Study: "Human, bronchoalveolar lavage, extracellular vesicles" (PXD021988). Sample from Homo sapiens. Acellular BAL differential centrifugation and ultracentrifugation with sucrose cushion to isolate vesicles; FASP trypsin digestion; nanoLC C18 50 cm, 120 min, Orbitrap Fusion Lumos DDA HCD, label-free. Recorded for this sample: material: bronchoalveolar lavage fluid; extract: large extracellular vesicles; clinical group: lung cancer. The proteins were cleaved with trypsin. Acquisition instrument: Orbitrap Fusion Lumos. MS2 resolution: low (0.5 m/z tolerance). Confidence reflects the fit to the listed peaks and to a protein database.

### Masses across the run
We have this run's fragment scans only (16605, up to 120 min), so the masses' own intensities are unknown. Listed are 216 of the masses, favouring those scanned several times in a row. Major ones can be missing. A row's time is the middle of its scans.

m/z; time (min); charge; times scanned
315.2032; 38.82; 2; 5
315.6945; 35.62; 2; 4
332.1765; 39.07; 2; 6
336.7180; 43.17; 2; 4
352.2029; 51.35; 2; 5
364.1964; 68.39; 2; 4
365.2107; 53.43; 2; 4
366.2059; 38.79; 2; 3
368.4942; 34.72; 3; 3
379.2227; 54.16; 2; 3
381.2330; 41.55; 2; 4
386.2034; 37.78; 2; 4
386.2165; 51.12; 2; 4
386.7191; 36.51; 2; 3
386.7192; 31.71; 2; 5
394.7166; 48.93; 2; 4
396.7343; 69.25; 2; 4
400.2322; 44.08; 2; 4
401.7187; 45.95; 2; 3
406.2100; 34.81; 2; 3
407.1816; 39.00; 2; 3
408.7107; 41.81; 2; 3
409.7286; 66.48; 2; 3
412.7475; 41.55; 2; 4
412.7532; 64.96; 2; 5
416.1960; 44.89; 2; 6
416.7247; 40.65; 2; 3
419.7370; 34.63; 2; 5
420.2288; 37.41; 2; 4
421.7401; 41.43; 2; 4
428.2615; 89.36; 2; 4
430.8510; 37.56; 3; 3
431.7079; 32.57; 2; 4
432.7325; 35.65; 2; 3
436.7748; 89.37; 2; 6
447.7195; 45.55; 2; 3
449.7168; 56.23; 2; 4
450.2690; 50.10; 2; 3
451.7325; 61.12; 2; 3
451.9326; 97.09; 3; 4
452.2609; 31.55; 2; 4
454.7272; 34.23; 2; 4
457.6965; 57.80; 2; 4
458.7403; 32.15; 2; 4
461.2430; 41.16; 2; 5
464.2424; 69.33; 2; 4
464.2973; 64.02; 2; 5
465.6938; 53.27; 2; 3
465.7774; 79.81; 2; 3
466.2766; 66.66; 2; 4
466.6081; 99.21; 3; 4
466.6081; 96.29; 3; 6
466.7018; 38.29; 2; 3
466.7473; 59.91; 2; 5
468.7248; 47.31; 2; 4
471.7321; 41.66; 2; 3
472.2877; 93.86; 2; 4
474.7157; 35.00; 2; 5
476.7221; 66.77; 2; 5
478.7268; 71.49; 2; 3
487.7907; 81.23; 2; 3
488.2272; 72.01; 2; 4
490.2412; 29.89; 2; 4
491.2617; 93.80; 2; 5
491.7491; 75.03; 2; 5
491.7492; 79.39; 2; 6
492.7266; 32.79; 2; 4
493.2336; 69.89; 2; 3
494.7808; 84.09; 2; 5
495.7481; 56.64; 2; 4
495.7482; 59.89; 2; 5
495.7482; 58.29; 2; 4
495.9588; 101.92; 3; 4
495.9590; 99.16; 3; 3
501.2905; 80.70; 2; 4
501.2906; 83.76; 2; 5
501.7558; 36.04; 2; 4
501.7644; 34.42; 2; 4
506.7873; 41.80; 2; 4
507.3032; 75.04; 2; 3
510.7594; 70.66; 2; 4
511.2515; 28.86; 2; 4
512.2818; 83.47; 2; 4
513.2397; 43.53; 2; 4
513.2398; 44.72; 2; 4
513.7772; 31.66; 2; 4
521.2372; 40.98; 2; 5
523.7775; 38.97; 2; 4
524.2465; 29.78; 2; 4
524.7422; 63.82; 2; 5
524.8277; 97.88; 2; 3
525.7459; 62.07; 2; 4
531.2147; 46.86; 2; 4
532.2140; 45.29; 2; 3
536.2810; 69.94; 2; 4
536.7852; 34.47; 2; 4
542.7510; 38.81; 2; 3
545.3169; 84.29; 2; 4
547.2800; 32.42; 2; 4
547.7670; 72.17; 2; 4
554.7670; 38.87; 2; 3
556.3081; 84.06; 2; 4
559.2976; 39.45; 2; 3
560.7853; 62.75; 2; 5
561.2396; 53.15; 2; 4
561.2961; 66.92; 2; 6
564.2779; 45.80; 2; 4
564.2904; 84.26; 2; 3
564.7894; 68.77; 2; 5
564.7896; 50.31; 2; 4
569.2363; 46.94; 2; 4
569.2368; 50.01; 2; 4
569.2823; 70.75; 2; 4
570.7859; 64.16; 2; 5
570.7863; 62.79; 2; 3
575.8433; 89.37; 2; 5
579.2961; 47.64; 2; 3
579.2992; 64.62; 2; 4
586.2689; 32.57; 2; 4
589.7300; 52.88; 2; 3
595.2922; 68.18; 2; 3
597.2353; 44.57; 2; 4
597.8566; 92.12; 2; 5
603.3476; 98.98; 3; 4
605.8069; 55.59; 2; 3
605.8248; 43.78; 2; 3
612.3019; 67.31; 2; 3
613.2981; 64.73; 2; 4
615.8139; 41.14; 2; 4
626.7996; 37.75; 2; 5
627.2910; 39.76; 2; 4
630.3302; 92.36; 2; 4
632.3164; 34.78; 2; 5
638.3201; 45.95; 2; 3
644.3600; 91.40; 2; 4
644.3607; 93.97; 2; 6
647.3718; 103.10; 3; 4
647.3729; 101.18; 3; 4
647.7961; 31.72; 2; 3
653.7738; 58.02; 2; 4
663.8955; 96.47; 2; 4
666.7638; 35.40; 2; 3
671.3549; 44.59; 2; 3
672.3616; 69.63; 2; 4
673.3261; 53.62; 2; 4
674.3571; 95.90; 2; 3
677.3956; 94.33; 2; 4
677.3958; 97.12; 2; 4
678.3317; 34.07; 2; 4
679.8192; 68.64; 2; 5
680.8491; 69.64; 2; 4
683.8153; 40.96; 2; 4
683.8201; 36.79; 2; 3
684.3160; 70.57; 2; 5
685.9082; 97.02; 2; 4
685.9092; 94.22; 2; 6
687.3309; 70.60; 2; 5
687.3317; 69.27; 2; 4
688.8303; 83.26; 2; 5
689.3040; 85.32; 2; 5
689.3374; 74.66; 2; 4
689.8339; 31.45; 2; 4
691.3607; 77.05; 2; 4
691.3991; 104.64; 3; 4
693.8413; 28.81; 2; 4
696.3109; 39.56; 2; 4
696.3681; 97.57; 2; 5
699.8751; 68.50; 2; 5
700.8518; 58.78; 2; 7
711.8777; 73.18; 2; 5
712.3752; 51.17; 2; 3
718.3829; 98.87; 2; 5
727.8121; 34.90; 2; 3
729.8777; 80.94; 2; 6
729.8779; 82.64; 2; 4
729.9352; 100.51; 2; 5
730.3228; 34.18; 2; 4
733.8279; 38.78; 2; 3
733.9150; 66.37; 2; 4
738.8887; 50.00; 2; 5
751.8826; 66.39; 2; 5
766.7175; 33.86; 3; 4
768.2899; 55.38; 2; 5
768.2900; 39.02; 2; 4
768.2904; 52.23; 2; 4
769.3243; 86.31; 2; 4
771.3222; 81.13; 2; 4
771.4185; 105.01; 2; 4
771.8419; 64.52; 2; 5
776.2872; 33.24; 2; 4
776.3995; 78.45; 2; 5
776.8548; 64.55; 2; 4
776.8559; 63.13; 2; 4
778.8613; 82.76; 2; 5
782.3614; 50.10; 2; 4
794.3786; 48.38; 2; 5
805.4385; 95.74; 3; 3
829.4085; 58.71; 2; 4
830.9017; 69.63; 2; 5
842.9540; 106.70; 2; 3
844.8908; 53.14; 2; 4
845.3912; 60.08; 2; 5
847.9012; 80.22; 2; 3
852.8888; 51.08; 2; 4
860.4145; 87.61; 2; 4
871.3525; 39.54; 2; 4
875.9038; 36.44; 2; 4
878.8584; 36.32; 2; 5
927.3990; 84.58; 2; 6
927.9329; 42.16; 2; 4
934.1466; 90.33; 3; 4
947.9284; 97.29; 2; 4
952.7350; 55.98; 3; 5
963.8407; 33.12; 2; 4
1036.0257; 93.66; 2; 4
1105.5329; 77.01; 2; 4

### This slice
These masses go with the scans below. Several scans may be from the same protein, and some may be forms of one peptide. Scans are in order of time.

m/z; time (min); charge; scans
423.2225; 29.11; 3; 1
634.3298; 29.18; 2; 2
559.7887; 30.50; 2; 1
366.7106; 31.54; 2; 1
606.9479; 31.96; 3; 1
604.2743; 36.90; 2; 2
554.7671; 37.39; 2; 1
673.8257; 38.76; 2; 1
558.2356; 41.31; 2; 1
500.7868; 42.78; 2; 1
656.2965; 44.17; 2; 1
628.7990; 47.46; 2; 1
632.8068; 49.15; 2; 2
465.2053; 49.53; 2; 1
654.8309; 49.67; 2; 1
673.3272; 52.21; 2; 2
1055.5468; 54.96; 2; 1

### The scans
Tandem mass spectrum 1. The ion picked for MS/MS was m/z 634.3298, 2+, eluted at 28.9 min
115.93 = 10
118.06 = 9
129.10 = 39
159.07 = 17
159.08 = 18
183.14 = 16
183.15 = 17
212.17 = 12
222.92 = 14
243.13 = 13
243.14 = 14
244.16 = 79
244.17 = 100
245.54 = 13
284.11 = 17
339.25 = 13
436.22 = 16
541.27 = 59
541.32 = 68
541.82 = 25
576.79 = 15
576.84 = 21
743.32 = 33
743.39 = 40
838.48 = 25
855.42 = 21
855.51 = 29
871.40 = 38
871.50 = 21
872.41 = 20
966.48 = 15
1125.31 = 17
Identified fragments: 244.17 [y2]; 541.32 [y10^2+]; 743.39 [y7]; 129.10 [y1-H2O]; 871.40 [y8]; 576.84 [y11^2+]; 159.08 [a2]; 284.11 [b3]; 436.22 [y8^2+]; 966.48 [y9-H2O]
Proposed sequence: DAPLKDGTPEPK (prob. 99%)
Protein: CHD9 neighbor protein (CHD9NB, A0A1B0GV96)

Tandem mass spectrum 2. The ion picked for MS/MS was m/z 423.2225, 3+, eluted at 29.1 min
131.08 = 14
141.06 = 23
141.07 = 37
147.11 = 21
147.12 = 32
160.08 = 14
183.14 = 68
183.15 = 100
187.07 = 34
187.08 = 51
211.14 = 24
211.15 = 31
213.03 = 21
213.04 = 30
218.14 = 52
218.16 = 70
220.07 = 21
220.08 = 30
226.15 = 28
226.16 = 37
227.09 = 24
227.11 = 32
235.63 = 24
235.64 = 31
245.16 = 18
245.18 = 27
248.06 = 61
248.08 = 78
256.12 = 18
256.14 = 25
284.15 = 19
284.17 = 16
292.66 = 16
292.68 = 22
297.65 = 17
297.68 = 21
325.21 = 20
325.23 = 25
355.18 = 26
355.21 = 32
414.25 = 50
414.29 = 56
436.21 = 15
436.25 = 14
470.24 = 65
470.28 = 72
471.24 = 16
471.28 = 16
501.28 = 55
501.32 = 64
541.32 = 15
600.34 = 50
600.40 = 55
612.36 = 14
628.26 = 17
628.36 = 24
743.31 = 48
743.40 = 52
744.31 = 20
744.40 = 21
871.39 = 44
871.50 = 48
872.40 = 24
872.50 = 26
The same neutral mass as scan 1, at another charge and at about the same time. The peaks in common include scan 1's b3, y7, y8, y8^2+ and y10^2+.
Identified fragments: 470.28 [y4]; 743.40 [y7]; 187.08 [b2]; 871.50 [y8]; 226.16 [y2-H2O]; 147.12 [y1]; 235.64 [y4^2+]; 355.18 [y3-H2O]; 256.14 [a3]; 872.40 [y8 M+1]; 628.36 [y6]; 744.31 [y7 M+1]; 284.15 [b3]; 471.24 [y4 M+1]; 436.21 [y8^2+]; 541.32 [y10^2+]
Proposed sequence: DAPLKDGTPEPK (prob. 99%)
Protein: CHD9 neighbor protein (CHD9NB, A0A1B0GV96)

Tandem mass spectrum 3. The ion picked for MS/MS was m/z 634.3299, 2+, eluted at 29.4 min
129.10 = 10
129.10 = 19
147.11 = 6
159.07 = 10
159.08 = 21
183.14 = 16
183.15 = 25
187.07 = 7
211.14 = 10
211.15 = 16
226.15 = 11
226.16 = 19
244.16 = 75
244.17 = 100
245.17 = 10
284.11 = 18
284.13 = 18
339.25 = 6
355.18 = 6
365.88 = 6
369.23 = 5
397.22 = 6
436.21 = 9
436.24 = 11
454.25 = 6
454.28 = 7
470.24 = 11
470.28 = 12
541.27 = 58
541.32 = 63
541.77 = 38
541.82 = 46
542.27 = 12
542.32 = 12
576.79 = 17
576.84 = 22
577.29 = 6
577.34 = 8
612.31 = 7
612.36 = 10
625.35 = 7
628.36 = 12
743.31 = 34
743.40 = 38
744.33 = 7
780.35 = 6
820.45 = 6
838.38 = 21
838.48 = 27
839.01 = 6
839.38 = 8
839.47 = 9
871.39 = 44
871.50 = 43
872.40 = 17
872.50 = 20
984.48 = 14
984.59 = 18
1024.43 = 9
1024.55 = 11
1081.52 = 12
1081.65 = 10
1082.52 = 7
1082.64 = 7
Same precursor as scan 1. Recurring here: that scan's b3, y2, y7, y8, y8^2+, y10^2+ and y11^2+.
Identified fragments: 244.17 [y2]; 541.32 [y10^2+]; 871.39 [y8]; 743.40 [y7]; 576.84 [y11^2+]; 159.08 [a2]; 129.10 [y1-H2O]; 226.16 [y2-H2O]; 284.11 [b3]; 984.59 [y9]; 1081.52 [y10]; 628.36 [y6]; 470.28 [y4]; 1024.55 [b10]; 436.24 [y8^2+]; 612.36 [a6]; 187.07 [b2]; 625.35 [p-H2O^2+]; 744.33 [y7 M+1]; 780.35 [b8-H2O]; 147.11 [y1]; 355.18 [y3-H2O]; 397.22 [b4]; 369.23 [a4]
Proposed sequence: DAPLKDGTPEPK (prob. 99%)
Protein: CHD9 neighbor protein (CHD9NB, A0A1B0GV96)

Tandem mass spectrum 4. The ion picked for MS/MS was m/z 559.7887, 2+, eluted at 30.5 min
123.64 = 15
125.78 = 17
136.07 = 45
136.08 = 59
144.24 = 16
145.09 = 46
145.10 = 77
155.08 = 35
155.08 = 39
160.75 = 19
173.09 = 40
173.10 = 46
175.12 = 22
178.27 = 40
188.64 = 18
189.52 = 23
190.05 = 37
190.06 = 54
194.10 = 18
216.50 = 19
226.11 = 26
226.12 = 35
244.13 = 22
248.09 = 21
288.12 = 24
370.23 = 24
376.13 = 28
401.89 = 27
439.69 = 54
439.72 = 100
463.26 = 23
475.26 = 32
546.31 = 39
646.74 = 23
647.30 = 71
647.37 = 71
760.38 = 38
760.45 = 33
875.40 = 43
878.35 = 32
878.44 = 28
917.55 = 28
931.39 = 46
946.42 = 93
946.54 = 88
Identified fragments: 946.42 [y9]; 145.10 [a2]; 647.37 [y6]; 173.10 [b2]; 875.40 [y8]; 155.08 [b2-H2O]; 546.31 [y5]; 760.38 [y7]; 226.12 [b3-H2O]; 475.26 [y4]; 244.13 [b3]
Proposed sequence: ATADLTAAQEK (prob. 99%)
Protein: Dynein axonemal heavy chain 9 (DNAH9, Q9NYC9)

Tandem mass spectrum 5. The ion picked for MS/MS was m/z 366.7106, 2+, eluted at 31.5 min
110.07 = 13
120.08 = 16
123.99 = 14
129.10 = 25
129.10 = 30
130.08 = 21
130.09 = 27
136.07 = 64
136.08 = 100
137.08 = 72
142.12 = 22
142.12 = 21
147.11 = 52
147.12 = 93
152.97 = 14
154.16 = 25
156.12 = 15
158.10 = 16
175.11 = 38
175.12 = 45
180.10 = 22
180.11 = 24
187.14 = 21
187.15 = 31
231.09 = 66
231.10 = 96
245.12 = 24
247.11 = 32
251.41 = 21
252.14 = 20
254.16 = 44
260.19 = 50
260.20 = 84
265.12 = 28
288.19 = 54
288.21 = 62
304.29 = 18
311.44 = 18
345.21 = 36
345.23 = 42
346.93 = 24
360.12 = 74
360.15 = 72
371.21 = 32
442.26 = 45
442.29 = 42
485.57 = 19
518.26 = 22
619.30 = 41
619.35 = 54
Identified fragments: no assignments
Proposed sequence: unidentified

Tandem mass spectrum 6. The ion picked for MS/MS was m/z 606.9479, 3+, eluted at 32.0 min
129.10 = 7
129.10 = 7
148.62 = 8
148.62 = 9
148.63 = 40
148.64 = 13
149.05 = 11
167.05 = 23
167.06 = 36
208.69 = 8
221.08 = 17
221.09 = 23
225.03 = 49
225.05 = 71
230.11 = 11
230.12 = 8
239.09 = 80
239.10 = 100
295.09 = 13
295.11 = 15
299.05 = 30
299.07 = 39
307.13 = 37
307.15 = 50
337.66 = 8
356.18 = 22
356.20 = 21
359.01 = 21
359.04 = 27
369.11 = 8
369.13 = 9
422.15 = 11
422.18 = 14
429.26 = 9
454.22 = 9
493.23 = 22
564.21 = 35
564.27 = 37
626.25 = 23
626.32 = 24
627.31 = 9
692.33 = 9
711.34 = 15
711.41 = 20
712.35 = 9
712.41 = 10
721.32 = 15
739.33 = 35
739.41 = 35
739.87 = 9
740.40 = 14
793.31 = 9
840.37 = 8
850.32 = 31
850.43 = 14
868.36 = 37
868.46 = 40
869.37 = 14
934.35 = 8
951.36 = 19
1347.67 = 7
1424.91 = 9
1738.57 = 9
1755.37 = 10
Identified fragments: 307.15 [y2]; 868.46 [b8]; 564.27 [y5]; 739.41 [b7]; 850.32 [y8]; 626.32 [b6]; 493.23 [y4]; 711.41 [a7]; 951.36 [y9]; 721.32 [b7-H2O]; 869.37 [b8 M+1]; 422.18 [y3]; 793.31 [y7]; 692.33 [y6]; 454.22 [b4-H2O]; 627.31 [b6 M+1]; 934.35 [y9-NH3]; 337.66 [y6-H2O^2+]; 1347.67 [y13]; 129.10 [y1-H2O]
Proposed sequence: EGREPGLETGTQAADC(cam)K (prob. 99%)
Protein: CHD9 neighbor protein (CHD9NB, A0A1B0GV96)

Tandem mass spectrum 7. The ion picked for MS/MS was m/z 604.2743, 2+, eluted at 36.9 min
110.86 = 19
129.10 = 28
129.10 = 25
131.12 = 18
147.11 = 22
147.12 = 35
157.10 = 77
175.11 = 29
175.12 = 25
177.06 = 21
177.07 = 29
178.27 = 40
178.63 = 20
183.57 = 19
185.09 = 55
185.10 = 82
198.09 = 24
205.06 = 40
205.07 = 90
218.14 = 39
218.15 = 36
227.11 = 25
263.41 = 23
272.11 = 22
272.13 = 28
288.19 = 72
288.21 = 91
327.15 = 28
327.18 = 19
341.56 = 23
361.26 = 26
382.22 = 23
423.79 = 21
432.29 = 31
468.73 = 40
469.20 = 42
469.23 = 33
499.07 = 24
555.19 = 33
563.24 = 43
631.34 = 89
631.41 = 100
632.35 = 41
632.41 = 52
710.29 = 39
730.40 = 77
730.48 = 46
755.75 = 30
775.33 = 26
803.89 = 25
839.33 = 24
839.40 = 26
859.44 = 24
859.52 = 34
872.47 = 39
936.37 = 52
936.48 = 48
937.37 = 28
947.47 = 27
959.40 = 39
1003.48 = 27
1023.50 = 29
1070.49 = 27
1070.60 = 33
Identified fragments: 185.10 [b2]; 157.10 [a2]; 936.37 [y8]; 563.24 [y5]; 469.20 [y8^2+]; 710.29 [y6]; 1023.50 [y9]; 175.11 [y1]; 839.40 [y7]; 272.11 [b3 or y2]
Proposed sequence: SPSPEFSGM(ox)PR (prob. 98%)
Protein: Putative N-acetylated-alpha-linked acidic dipeptidase (FOLH1B, Q9HBA9) (or a close relative)

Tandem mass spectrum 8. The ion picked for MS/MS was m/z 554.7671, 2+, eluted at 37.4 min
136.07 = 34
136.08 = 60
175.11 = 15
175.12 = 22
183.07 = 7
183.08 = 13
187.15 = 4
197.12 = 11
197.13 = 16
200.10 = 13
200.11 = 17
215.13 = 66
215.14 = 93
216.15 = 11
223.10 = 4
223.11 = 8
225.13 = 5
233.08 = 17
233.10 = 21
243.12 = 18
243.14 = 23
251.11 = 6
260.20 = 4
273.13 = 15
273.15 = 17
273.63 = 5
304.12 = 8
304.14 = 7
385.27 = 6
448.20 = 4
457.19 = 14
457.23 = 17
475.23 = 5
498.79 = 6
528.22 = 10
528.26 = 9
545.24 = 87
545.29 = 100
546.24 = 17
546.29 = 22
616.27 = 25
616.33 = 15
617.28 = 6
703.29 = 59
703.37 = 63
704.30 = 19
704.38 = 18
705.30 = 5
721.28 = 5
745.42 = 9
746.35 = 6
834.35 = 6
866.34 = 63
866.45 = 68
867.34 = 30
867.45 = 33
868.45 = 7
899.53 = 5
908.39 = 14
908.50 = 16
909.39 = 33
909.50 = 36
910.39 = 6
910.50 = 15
Identified fragments: 545.29 [y5]; 215.14 [a2]; 866.45 [y8]; 703.37 [y7]; 136.08 [immonium Y]; 867.34 [y8 M+1]; 616.27 [y6]; 243.14 [b2]; 175.12 [y1]; 704.30 [y7 M+1]; 273.13 [y2-NH3 or y5^2+]; 528.22 [y5-NH3]; 475.23 [b4-H2O]; 225.13 [b2-H2O]; 448.20 [y4]
Proposed sequence: EIYSAPTGDR (prob. 99%)
Protein: Dual oxidase 1 (DUOX1, Q9NRD9)

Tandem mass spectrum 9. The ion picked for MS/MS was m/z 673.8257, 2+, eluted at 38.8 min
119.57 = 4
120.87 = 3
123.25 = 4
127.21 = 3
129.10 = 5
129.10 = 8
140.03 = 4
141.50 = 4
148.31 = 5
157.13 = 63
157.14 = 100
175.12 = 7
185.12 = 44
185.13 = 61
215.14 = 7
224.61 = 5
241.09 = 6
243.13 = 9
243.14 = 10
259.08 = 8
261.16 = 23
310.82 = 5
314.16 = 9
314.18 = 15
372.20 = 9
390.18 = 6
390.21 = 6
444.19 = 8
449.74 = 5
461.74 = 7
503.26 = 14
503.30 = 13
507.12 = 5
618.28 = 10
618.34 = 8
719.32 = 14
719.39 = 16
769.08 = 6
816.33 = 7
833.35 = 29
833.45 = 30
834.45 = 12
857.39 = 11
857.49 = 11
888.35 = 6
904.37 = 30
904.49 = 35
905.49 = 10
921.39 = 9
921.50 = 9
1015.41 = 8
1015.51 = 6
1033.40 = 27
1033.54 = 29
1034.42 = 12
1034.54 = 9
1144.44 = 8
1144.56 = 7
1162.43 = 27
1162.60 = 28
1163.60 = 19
Identified fragments: 157.14 [a2]; 185.13 [b2]; 904.49 [y8]; 833.45 [y7]; 1033.54 [y9]; 1162.60 [y10]; 261.16 [y2]; 1163.60 [y10 M+1]; 719.39 [y6]; 314.18 [b3]; 503.26 [y4]; 1034.42 [y9 M+1]; 834.45 [y7 M+1]; 905.49 [y8 M+1]; 618.28 [y5]; 243.14 [y2-H2O]; 372.20 [y3-H2O]; 129.10 [y1-H2O]; 1144.44 [y10-H2O]; 1015.41 [y9-H2O]; 390.21 [y3]
Proposed sequence: ALEEANTDLENK (prob. 99%)
Protein: Keratin, type I cytoskeletal 24 (KRT24, Q2M2I5) (or a close relative), a common contaminant

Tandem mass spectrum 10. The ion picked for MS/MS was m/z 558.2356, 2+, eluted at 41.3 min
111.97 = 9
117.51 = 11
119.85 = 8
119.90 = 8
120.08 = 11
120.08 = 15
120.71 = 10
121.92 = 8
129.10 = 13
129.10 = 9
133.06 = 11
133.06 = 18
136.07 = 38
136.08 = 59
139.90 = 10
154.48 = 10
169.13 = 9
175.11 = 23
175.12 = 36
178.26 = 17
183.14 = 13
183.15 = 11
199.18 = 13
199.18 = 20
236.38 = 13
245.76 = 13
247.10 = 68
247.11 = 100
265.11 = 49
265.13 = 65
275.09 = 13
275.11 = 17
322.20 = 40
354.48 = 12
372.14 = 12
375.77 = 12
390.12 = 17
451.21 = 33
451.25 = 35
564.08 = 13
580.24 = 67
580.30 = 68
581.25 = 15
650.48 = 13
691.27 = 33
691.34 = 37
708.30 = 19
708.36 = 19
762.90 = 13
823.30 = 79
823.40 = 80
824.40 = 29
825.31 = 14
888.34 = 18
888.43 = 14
Identified fragments: 823.40 [y6]; 580.30 [y4]; 265.13 [a2]; 136.08 [immonium Y]; 322.20 [y2]; 175.12 [y1]; 451.25 [y3]; 824.40 [y6 M+1]; 708.36 [y5]; 390.12 [b3-H2O]; 275.11 [b2-H2O]; 581.25 [y4 M+1]; 120.08 [immonium F]
Proposed sequence: EYDQEEFR (prob. 99%)
Protein: Radial spoke head 1 homolog (RSPH1, Q8WYR4)

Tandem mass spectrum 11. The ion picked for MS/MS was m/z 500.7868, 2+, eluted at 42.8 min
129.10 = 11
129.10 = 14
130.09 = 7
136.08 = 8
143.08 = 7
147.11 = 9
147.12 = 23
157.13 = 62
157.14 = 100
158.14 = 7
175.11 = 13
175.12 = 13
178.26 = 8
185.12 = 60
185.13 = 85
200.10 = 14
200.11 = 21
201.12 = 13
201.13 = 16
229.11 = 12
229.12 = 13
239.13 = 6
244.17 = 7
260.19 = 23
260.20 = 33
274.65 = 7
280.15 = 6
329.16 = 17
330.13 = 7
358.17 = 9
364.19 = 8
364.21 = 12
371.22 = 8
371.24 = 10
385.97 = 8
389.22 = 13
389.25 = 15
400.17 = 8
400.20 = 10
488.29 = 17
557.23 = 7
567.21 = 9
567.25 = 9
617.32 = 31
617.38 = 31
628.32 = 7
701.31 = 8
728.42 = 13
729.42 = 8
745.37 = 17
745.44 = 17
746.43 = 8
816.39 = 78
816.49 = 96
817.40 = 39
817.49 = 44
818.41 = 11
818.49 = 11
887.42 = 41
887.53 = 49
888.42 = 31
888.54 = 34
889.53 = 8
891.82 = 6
Identified fragments: 157.14 [a2]; 816.49 [y7]; 185.13 [b2]; 887.53 [y8]; 817.40 [y7 M+1]; 260.20 [y2]; 888.42 [y8 M+1]; 617.32 [y5]; 147.12 [y1]; 745.44 [y6]; 488.29 [y4]; 389.25 [y3]; 129.10 [y1-H2O]; 728.42 [y6-NH3]; 371.24 [y3-H2O]; 746.43 [y6 M+1]; 239.13 [b3-NH3]
Proposed sequence: LAAQEVELK (prob. 99%)
Protein: Dynein axonemal heavy chain 9 (DNAH9, Q9NYC9)

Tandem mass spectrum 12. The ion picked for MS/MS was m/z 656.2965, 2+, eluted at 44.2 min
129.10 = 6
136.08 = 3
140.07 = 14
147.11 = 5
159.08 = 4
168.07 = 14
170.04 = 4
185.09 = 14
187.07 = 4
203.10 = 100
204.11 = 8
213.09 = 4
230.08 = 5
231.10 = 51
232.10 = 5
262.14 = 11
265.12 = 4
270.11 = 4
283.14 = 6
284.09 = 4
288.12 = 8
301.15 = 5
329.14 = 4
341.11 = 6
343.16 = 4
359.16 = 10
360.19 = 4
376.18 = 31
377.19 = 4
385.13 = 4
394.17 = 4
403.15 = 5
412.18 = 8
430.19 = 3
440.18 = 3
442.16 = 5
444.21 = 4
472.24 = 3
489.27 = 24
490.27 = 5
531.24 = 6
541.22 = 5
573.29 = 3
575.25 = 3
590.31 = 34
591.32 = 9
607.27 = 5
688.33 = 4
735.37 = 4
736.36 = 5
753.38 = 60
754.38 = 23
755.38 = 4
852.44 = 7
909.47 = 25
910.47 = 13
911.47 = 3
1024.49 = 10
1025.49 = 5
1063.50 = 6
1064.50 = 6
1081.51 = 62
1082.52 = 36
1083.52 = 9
Identified fragments: 203.10 [a2]; 1081.51 [y10]; 753.38 [y6]; 231.10 [b2]; 1082.52 [y10 M+1]; 590.31 [y5]; 376.18 [y3]; 909.47 [y8]; 489.27 [y4]; 754.38 [y6 M+1]; 910.47 [y8 M+1]; 262.14 [y2]; 359.16 [y3-NH3]; 1024.49 [y9]; 591.32 [y5 M+1]; 288.12 [b3]; 852.44 [y7]; 1064.50 [y10-NH3]; 1063.50 [y10-H2O]; 531.24 [a6]; 403.15 [b4]; 442.16 [b5-H2O]; 1025.49 [y9 M+1]; 490.27 [y4 M+1]; 541.22 [b6-H2O]; 736.36 [y6-NH3]; 377.19 [y3 M+1]; 213.09 [b2-H2O]; 735.37 [y6-H2O]; 270.11 [b3-H2O]; 385.13 [b4-H2O]; 472.24 [y4-NH3]; 573.29 [y5-NH3]; 136.08 [immonium Y]
Proposed sequence: TEGDGVYTLNNE (prob. 90%)
Protein: Haptoglobin (HP, P00738)

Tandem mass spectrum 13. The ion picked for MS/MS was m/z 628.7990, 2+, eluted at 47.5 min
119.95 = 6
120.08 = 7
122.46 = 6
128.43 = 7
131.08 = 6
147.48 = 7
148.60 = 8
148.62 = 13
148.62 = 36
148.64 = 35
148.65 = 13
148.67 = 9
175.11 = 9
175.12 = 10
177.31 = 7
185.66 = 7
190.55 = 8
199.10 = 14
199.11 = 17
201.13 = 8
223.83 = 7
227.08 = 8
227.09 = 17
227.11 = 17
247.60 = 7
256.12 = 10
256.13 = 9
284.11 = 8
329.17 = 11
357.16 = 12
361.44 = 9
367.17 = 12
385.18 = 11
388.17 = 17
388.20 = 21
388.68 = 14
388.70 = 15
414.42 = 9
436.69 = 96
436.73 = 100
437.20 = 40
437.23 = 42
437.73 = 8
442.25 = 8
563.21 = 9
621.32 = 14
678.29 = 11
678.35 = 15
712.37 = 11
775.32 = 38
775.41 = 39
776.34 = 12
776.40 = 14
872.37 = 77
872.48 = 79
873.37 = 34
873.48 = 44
Identified fragments: 436.73 [y8^2+]; 872.48 [y8]; 775.41 [y7]; 873.37 [y8 M+1]; 388.20 [y7^2+]; 678.35 [y6]; 621.32 [y5]; 357.16 [a4]; 776.34 [y7 M+1]; 367.17 [b4-H2O]; 385.18 [b4]; 256.12 [b3]; 175.12 [y1]; 120.08 [immonium F]; 131.08 [a2]
Proposed sequence: TGPEPPGPDSFR (prob. 99%)
Protein: Dynein axonemal heavy chain 9 (DNAH9, Q9NYC9)

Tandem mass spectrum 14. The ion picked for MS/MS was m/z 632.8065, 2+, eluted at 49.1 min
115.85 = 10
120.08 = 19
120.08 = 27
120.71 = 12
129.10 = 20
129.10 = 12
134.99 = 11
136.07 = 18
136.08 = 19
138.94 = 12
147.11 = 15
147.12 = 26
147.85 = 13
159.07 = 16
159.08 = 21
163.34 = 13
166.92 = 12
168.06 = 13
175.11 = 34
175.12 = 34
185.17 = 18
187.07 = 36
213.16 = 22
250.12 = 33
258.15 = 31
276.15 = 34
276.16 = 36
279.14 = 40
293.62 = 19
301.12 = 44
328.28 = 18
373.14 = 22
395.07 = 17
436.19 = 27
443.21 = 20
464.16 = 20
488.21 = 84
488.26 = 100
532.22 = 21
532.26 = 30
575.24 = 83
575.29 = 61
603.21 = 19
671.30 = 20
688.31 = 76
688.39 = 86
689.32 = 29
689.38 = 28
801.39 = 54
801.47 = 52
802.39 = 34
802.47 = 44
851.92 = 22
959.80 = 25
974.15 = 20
Identified fragments: 488.26 [y4]; 688.39 [y6]; 575.24 [y5]; 801.39 [y7]; 301.12 [b3]; 187.07 [b2]; 276.16 [y2]; 258.15 [y2-H2O]; 689.32 [y6 M+1]; 436.19 [a4]; 147.12 [y1]; 373.14 [y3-H2O]; 159.08 [a2]; 464.16 [b4]; 129.10 [y1-H2O]; 671.30 [y6-NH3]; 136.08 [immonium Y]
Proposed sequence: GENYILSPDEK (prob. 99%)
Protein: Intraflagellar transport protein 140 homolog (IFT140, Q96RY7)

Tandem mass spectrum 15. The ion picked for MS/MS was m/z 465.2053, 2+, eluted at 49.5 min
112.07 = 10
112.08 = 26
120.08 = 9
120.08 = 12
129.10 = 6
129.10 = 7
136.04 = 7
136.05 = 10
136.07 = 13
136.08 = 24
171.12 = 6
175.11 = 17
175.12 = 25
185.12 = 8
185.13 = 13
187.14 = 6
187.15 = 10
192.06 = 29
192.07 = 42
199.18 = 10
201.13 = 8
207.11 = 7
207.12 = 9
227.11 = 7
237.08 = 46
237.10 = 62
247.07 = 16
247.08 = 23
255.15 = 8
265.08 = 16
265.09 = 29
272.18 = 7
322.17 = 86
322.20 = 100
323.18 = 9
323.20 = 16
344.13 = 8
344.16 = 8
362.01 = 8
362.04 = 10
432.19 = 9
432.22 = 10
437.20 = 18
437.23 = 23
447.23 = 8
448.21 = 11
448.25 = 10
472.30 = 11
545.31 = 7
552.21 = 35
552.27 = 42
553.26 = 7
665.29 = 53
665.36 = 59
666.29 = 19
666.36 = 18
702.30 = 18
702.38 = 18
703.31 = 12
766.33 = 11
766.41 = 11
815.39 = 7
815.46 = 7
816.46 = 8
Identified fragments: no assignments
Proposed sequence: no reliable match

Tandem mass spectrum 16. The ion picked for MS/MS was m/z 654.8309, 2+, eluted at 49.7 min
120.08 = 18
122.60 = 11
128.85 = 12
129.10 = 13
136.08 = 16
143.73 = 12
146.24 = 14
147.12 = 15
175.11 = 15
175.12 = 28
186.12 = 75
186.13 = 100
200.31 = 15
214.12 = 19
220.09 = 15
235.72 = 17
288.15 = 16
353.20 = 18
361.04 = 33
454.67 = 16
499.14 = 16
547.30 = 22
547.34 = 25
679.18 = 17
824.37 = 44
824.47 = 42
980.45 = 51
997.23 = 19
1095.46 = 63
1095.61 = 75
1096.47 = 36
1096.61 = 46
Identified fragments: 186.13 [a2]; 1095.61 [y10]; 980.45 [y9]; 824.37 [y7]; 1096.47 [y10 M+1]; 175.12 [y1]; 547.34 [y5]; 214.12 [b2]; 136.08 [immonium Y]
Proposed sequence: NVDGVNYASITR (prob. 90%)
Protein: Cathepsin Z (CTSZ, Q9UBR2)

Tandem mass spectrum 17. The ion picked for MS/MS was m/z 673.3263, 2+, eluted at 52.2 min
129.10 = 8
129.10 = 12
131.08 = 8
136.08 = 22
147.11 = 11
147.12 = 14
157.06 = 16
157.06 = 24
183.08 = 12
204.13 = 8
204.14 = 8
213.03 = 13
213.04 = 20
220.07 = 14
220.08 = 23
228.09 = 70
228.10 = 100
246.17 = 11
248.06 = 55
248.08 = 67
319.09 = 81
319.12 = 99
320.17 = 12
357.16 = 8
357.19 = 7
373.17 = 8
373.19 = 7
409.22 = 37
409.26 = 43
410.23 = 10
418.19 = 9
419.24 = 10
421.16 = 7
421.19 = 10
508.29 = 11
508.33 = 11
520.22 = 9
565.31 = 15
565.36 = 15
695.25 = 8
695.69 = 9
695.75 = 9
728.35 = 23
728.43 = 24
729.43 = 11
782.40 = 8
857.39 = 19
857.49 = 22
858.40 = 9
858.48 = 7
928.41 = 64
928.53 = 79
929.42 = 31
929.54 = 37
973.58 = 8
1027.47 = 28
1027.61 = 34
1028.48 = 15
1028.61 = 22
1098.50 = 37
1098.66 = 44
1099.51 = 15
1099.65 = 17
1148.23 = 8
Identified fragments: 228.10 [y2-H2O]; 319.12 [b3]; 928.53 [y8]; 248.08 [b2]; 1098.66 [y10]; 409.26 [y3]; 1027.61 [y9]; 929.42 [y8 M+1]; 728.43 [y6]; 220.08 [a2]; 136.08 [immonium Y]; 857.49 [y7]; 1099.51 [y10 M+1]; 565.36 [y5]; 1028.48 [y9 M+1]; 147.12 [y1]; 129.10 [y1-H2O]; 508.29 [y4]; 729.43 [y6 M+1]; 246.17 [y2]; 410.23 [y3 M+1]; 858.40 [y7 M+1]; 418.19 [b4]
Proposed sequence: SC(cam)AVAEYGVYVK (prob. 99%)
Protein: Haptoglobin (HP, P00738) (or a close relative)

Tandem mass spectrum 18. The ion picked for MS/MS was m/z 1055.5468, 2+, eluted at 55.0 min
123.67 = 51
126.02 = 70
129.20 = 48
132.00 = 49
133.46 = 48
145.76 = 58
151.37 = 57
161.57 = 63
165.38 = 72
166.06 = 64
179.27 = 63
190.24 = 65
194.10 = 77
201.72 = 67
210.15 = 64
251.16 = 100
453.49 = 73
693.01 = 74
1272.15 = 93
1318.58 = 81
Identified fragments: no assignments
Proposed sequence: unidentified

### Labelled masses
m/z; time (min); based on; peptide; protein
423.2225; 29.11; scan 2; DAPLKDGTPEPK; CHD9NB
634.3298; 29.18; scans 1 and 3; DAPLKDGTPEPK; CHD9NB
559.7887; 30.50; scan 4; ATADLTAAQEK; DNAH9
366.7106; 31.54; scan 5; not assigned; -
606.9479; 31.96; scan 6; EGREPGLETGTQAADC(cam)K; CHD9NB
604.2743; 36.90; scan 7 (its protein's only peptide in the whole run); SPSPEFSGM(ox)PR; FOLH1B (or a close relative) (rests on one peptide)
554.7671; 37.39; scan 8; EIYSAPTGDR; DUOX1
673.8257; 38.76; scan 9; ALEEANTDLENK; KRT24 (or a close relative), a contaminant
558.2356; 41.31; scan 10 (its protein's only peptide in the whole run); EYDQEEFR; RSPH1 (rests on one peptide)
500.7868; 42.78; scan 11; LAAQEVELK; DNAH9
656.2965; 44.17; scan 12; TEGDGVYTLNNE; HP
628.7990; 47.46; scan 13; TGPEPPGPDSFR; DNAH9
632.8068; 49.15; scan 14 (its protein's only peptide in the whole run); GENYILSPDEK; IFT140 (rests on one peptide)
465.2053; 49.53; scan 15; not assigned; -
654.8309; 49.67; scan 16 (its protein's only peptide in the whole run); NVDGVNYASITR; CTSZ (rests on one peptide)
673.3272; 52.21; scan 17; SC(cam)AVAEYGVYVK; HP (or a close relative)
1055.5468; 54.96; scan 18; not assigned; -

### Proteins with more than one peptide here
- Scans 1, 2, 3 and 6: 2 peptides of CHD9 neighbor protein (CHD9NB, A0A1B0GV96). These scans cover residues 23-51 of its 52 residues.
- Scans 4, 11 and 13: 3 peptides of Dynein axonemal heavy chain 9 (DNAH9, Q9NYC9). These scans cover residues 106-117, 3090-3098 and 3292-3302 of its 4486 residues.
- Scans 12 and 17: 2 peptides of Haptoglobin (HP, P00738). These scans cover residues 119-130 and 380-391 of its 406 residues. 1 of the peptides could also come from a close relative.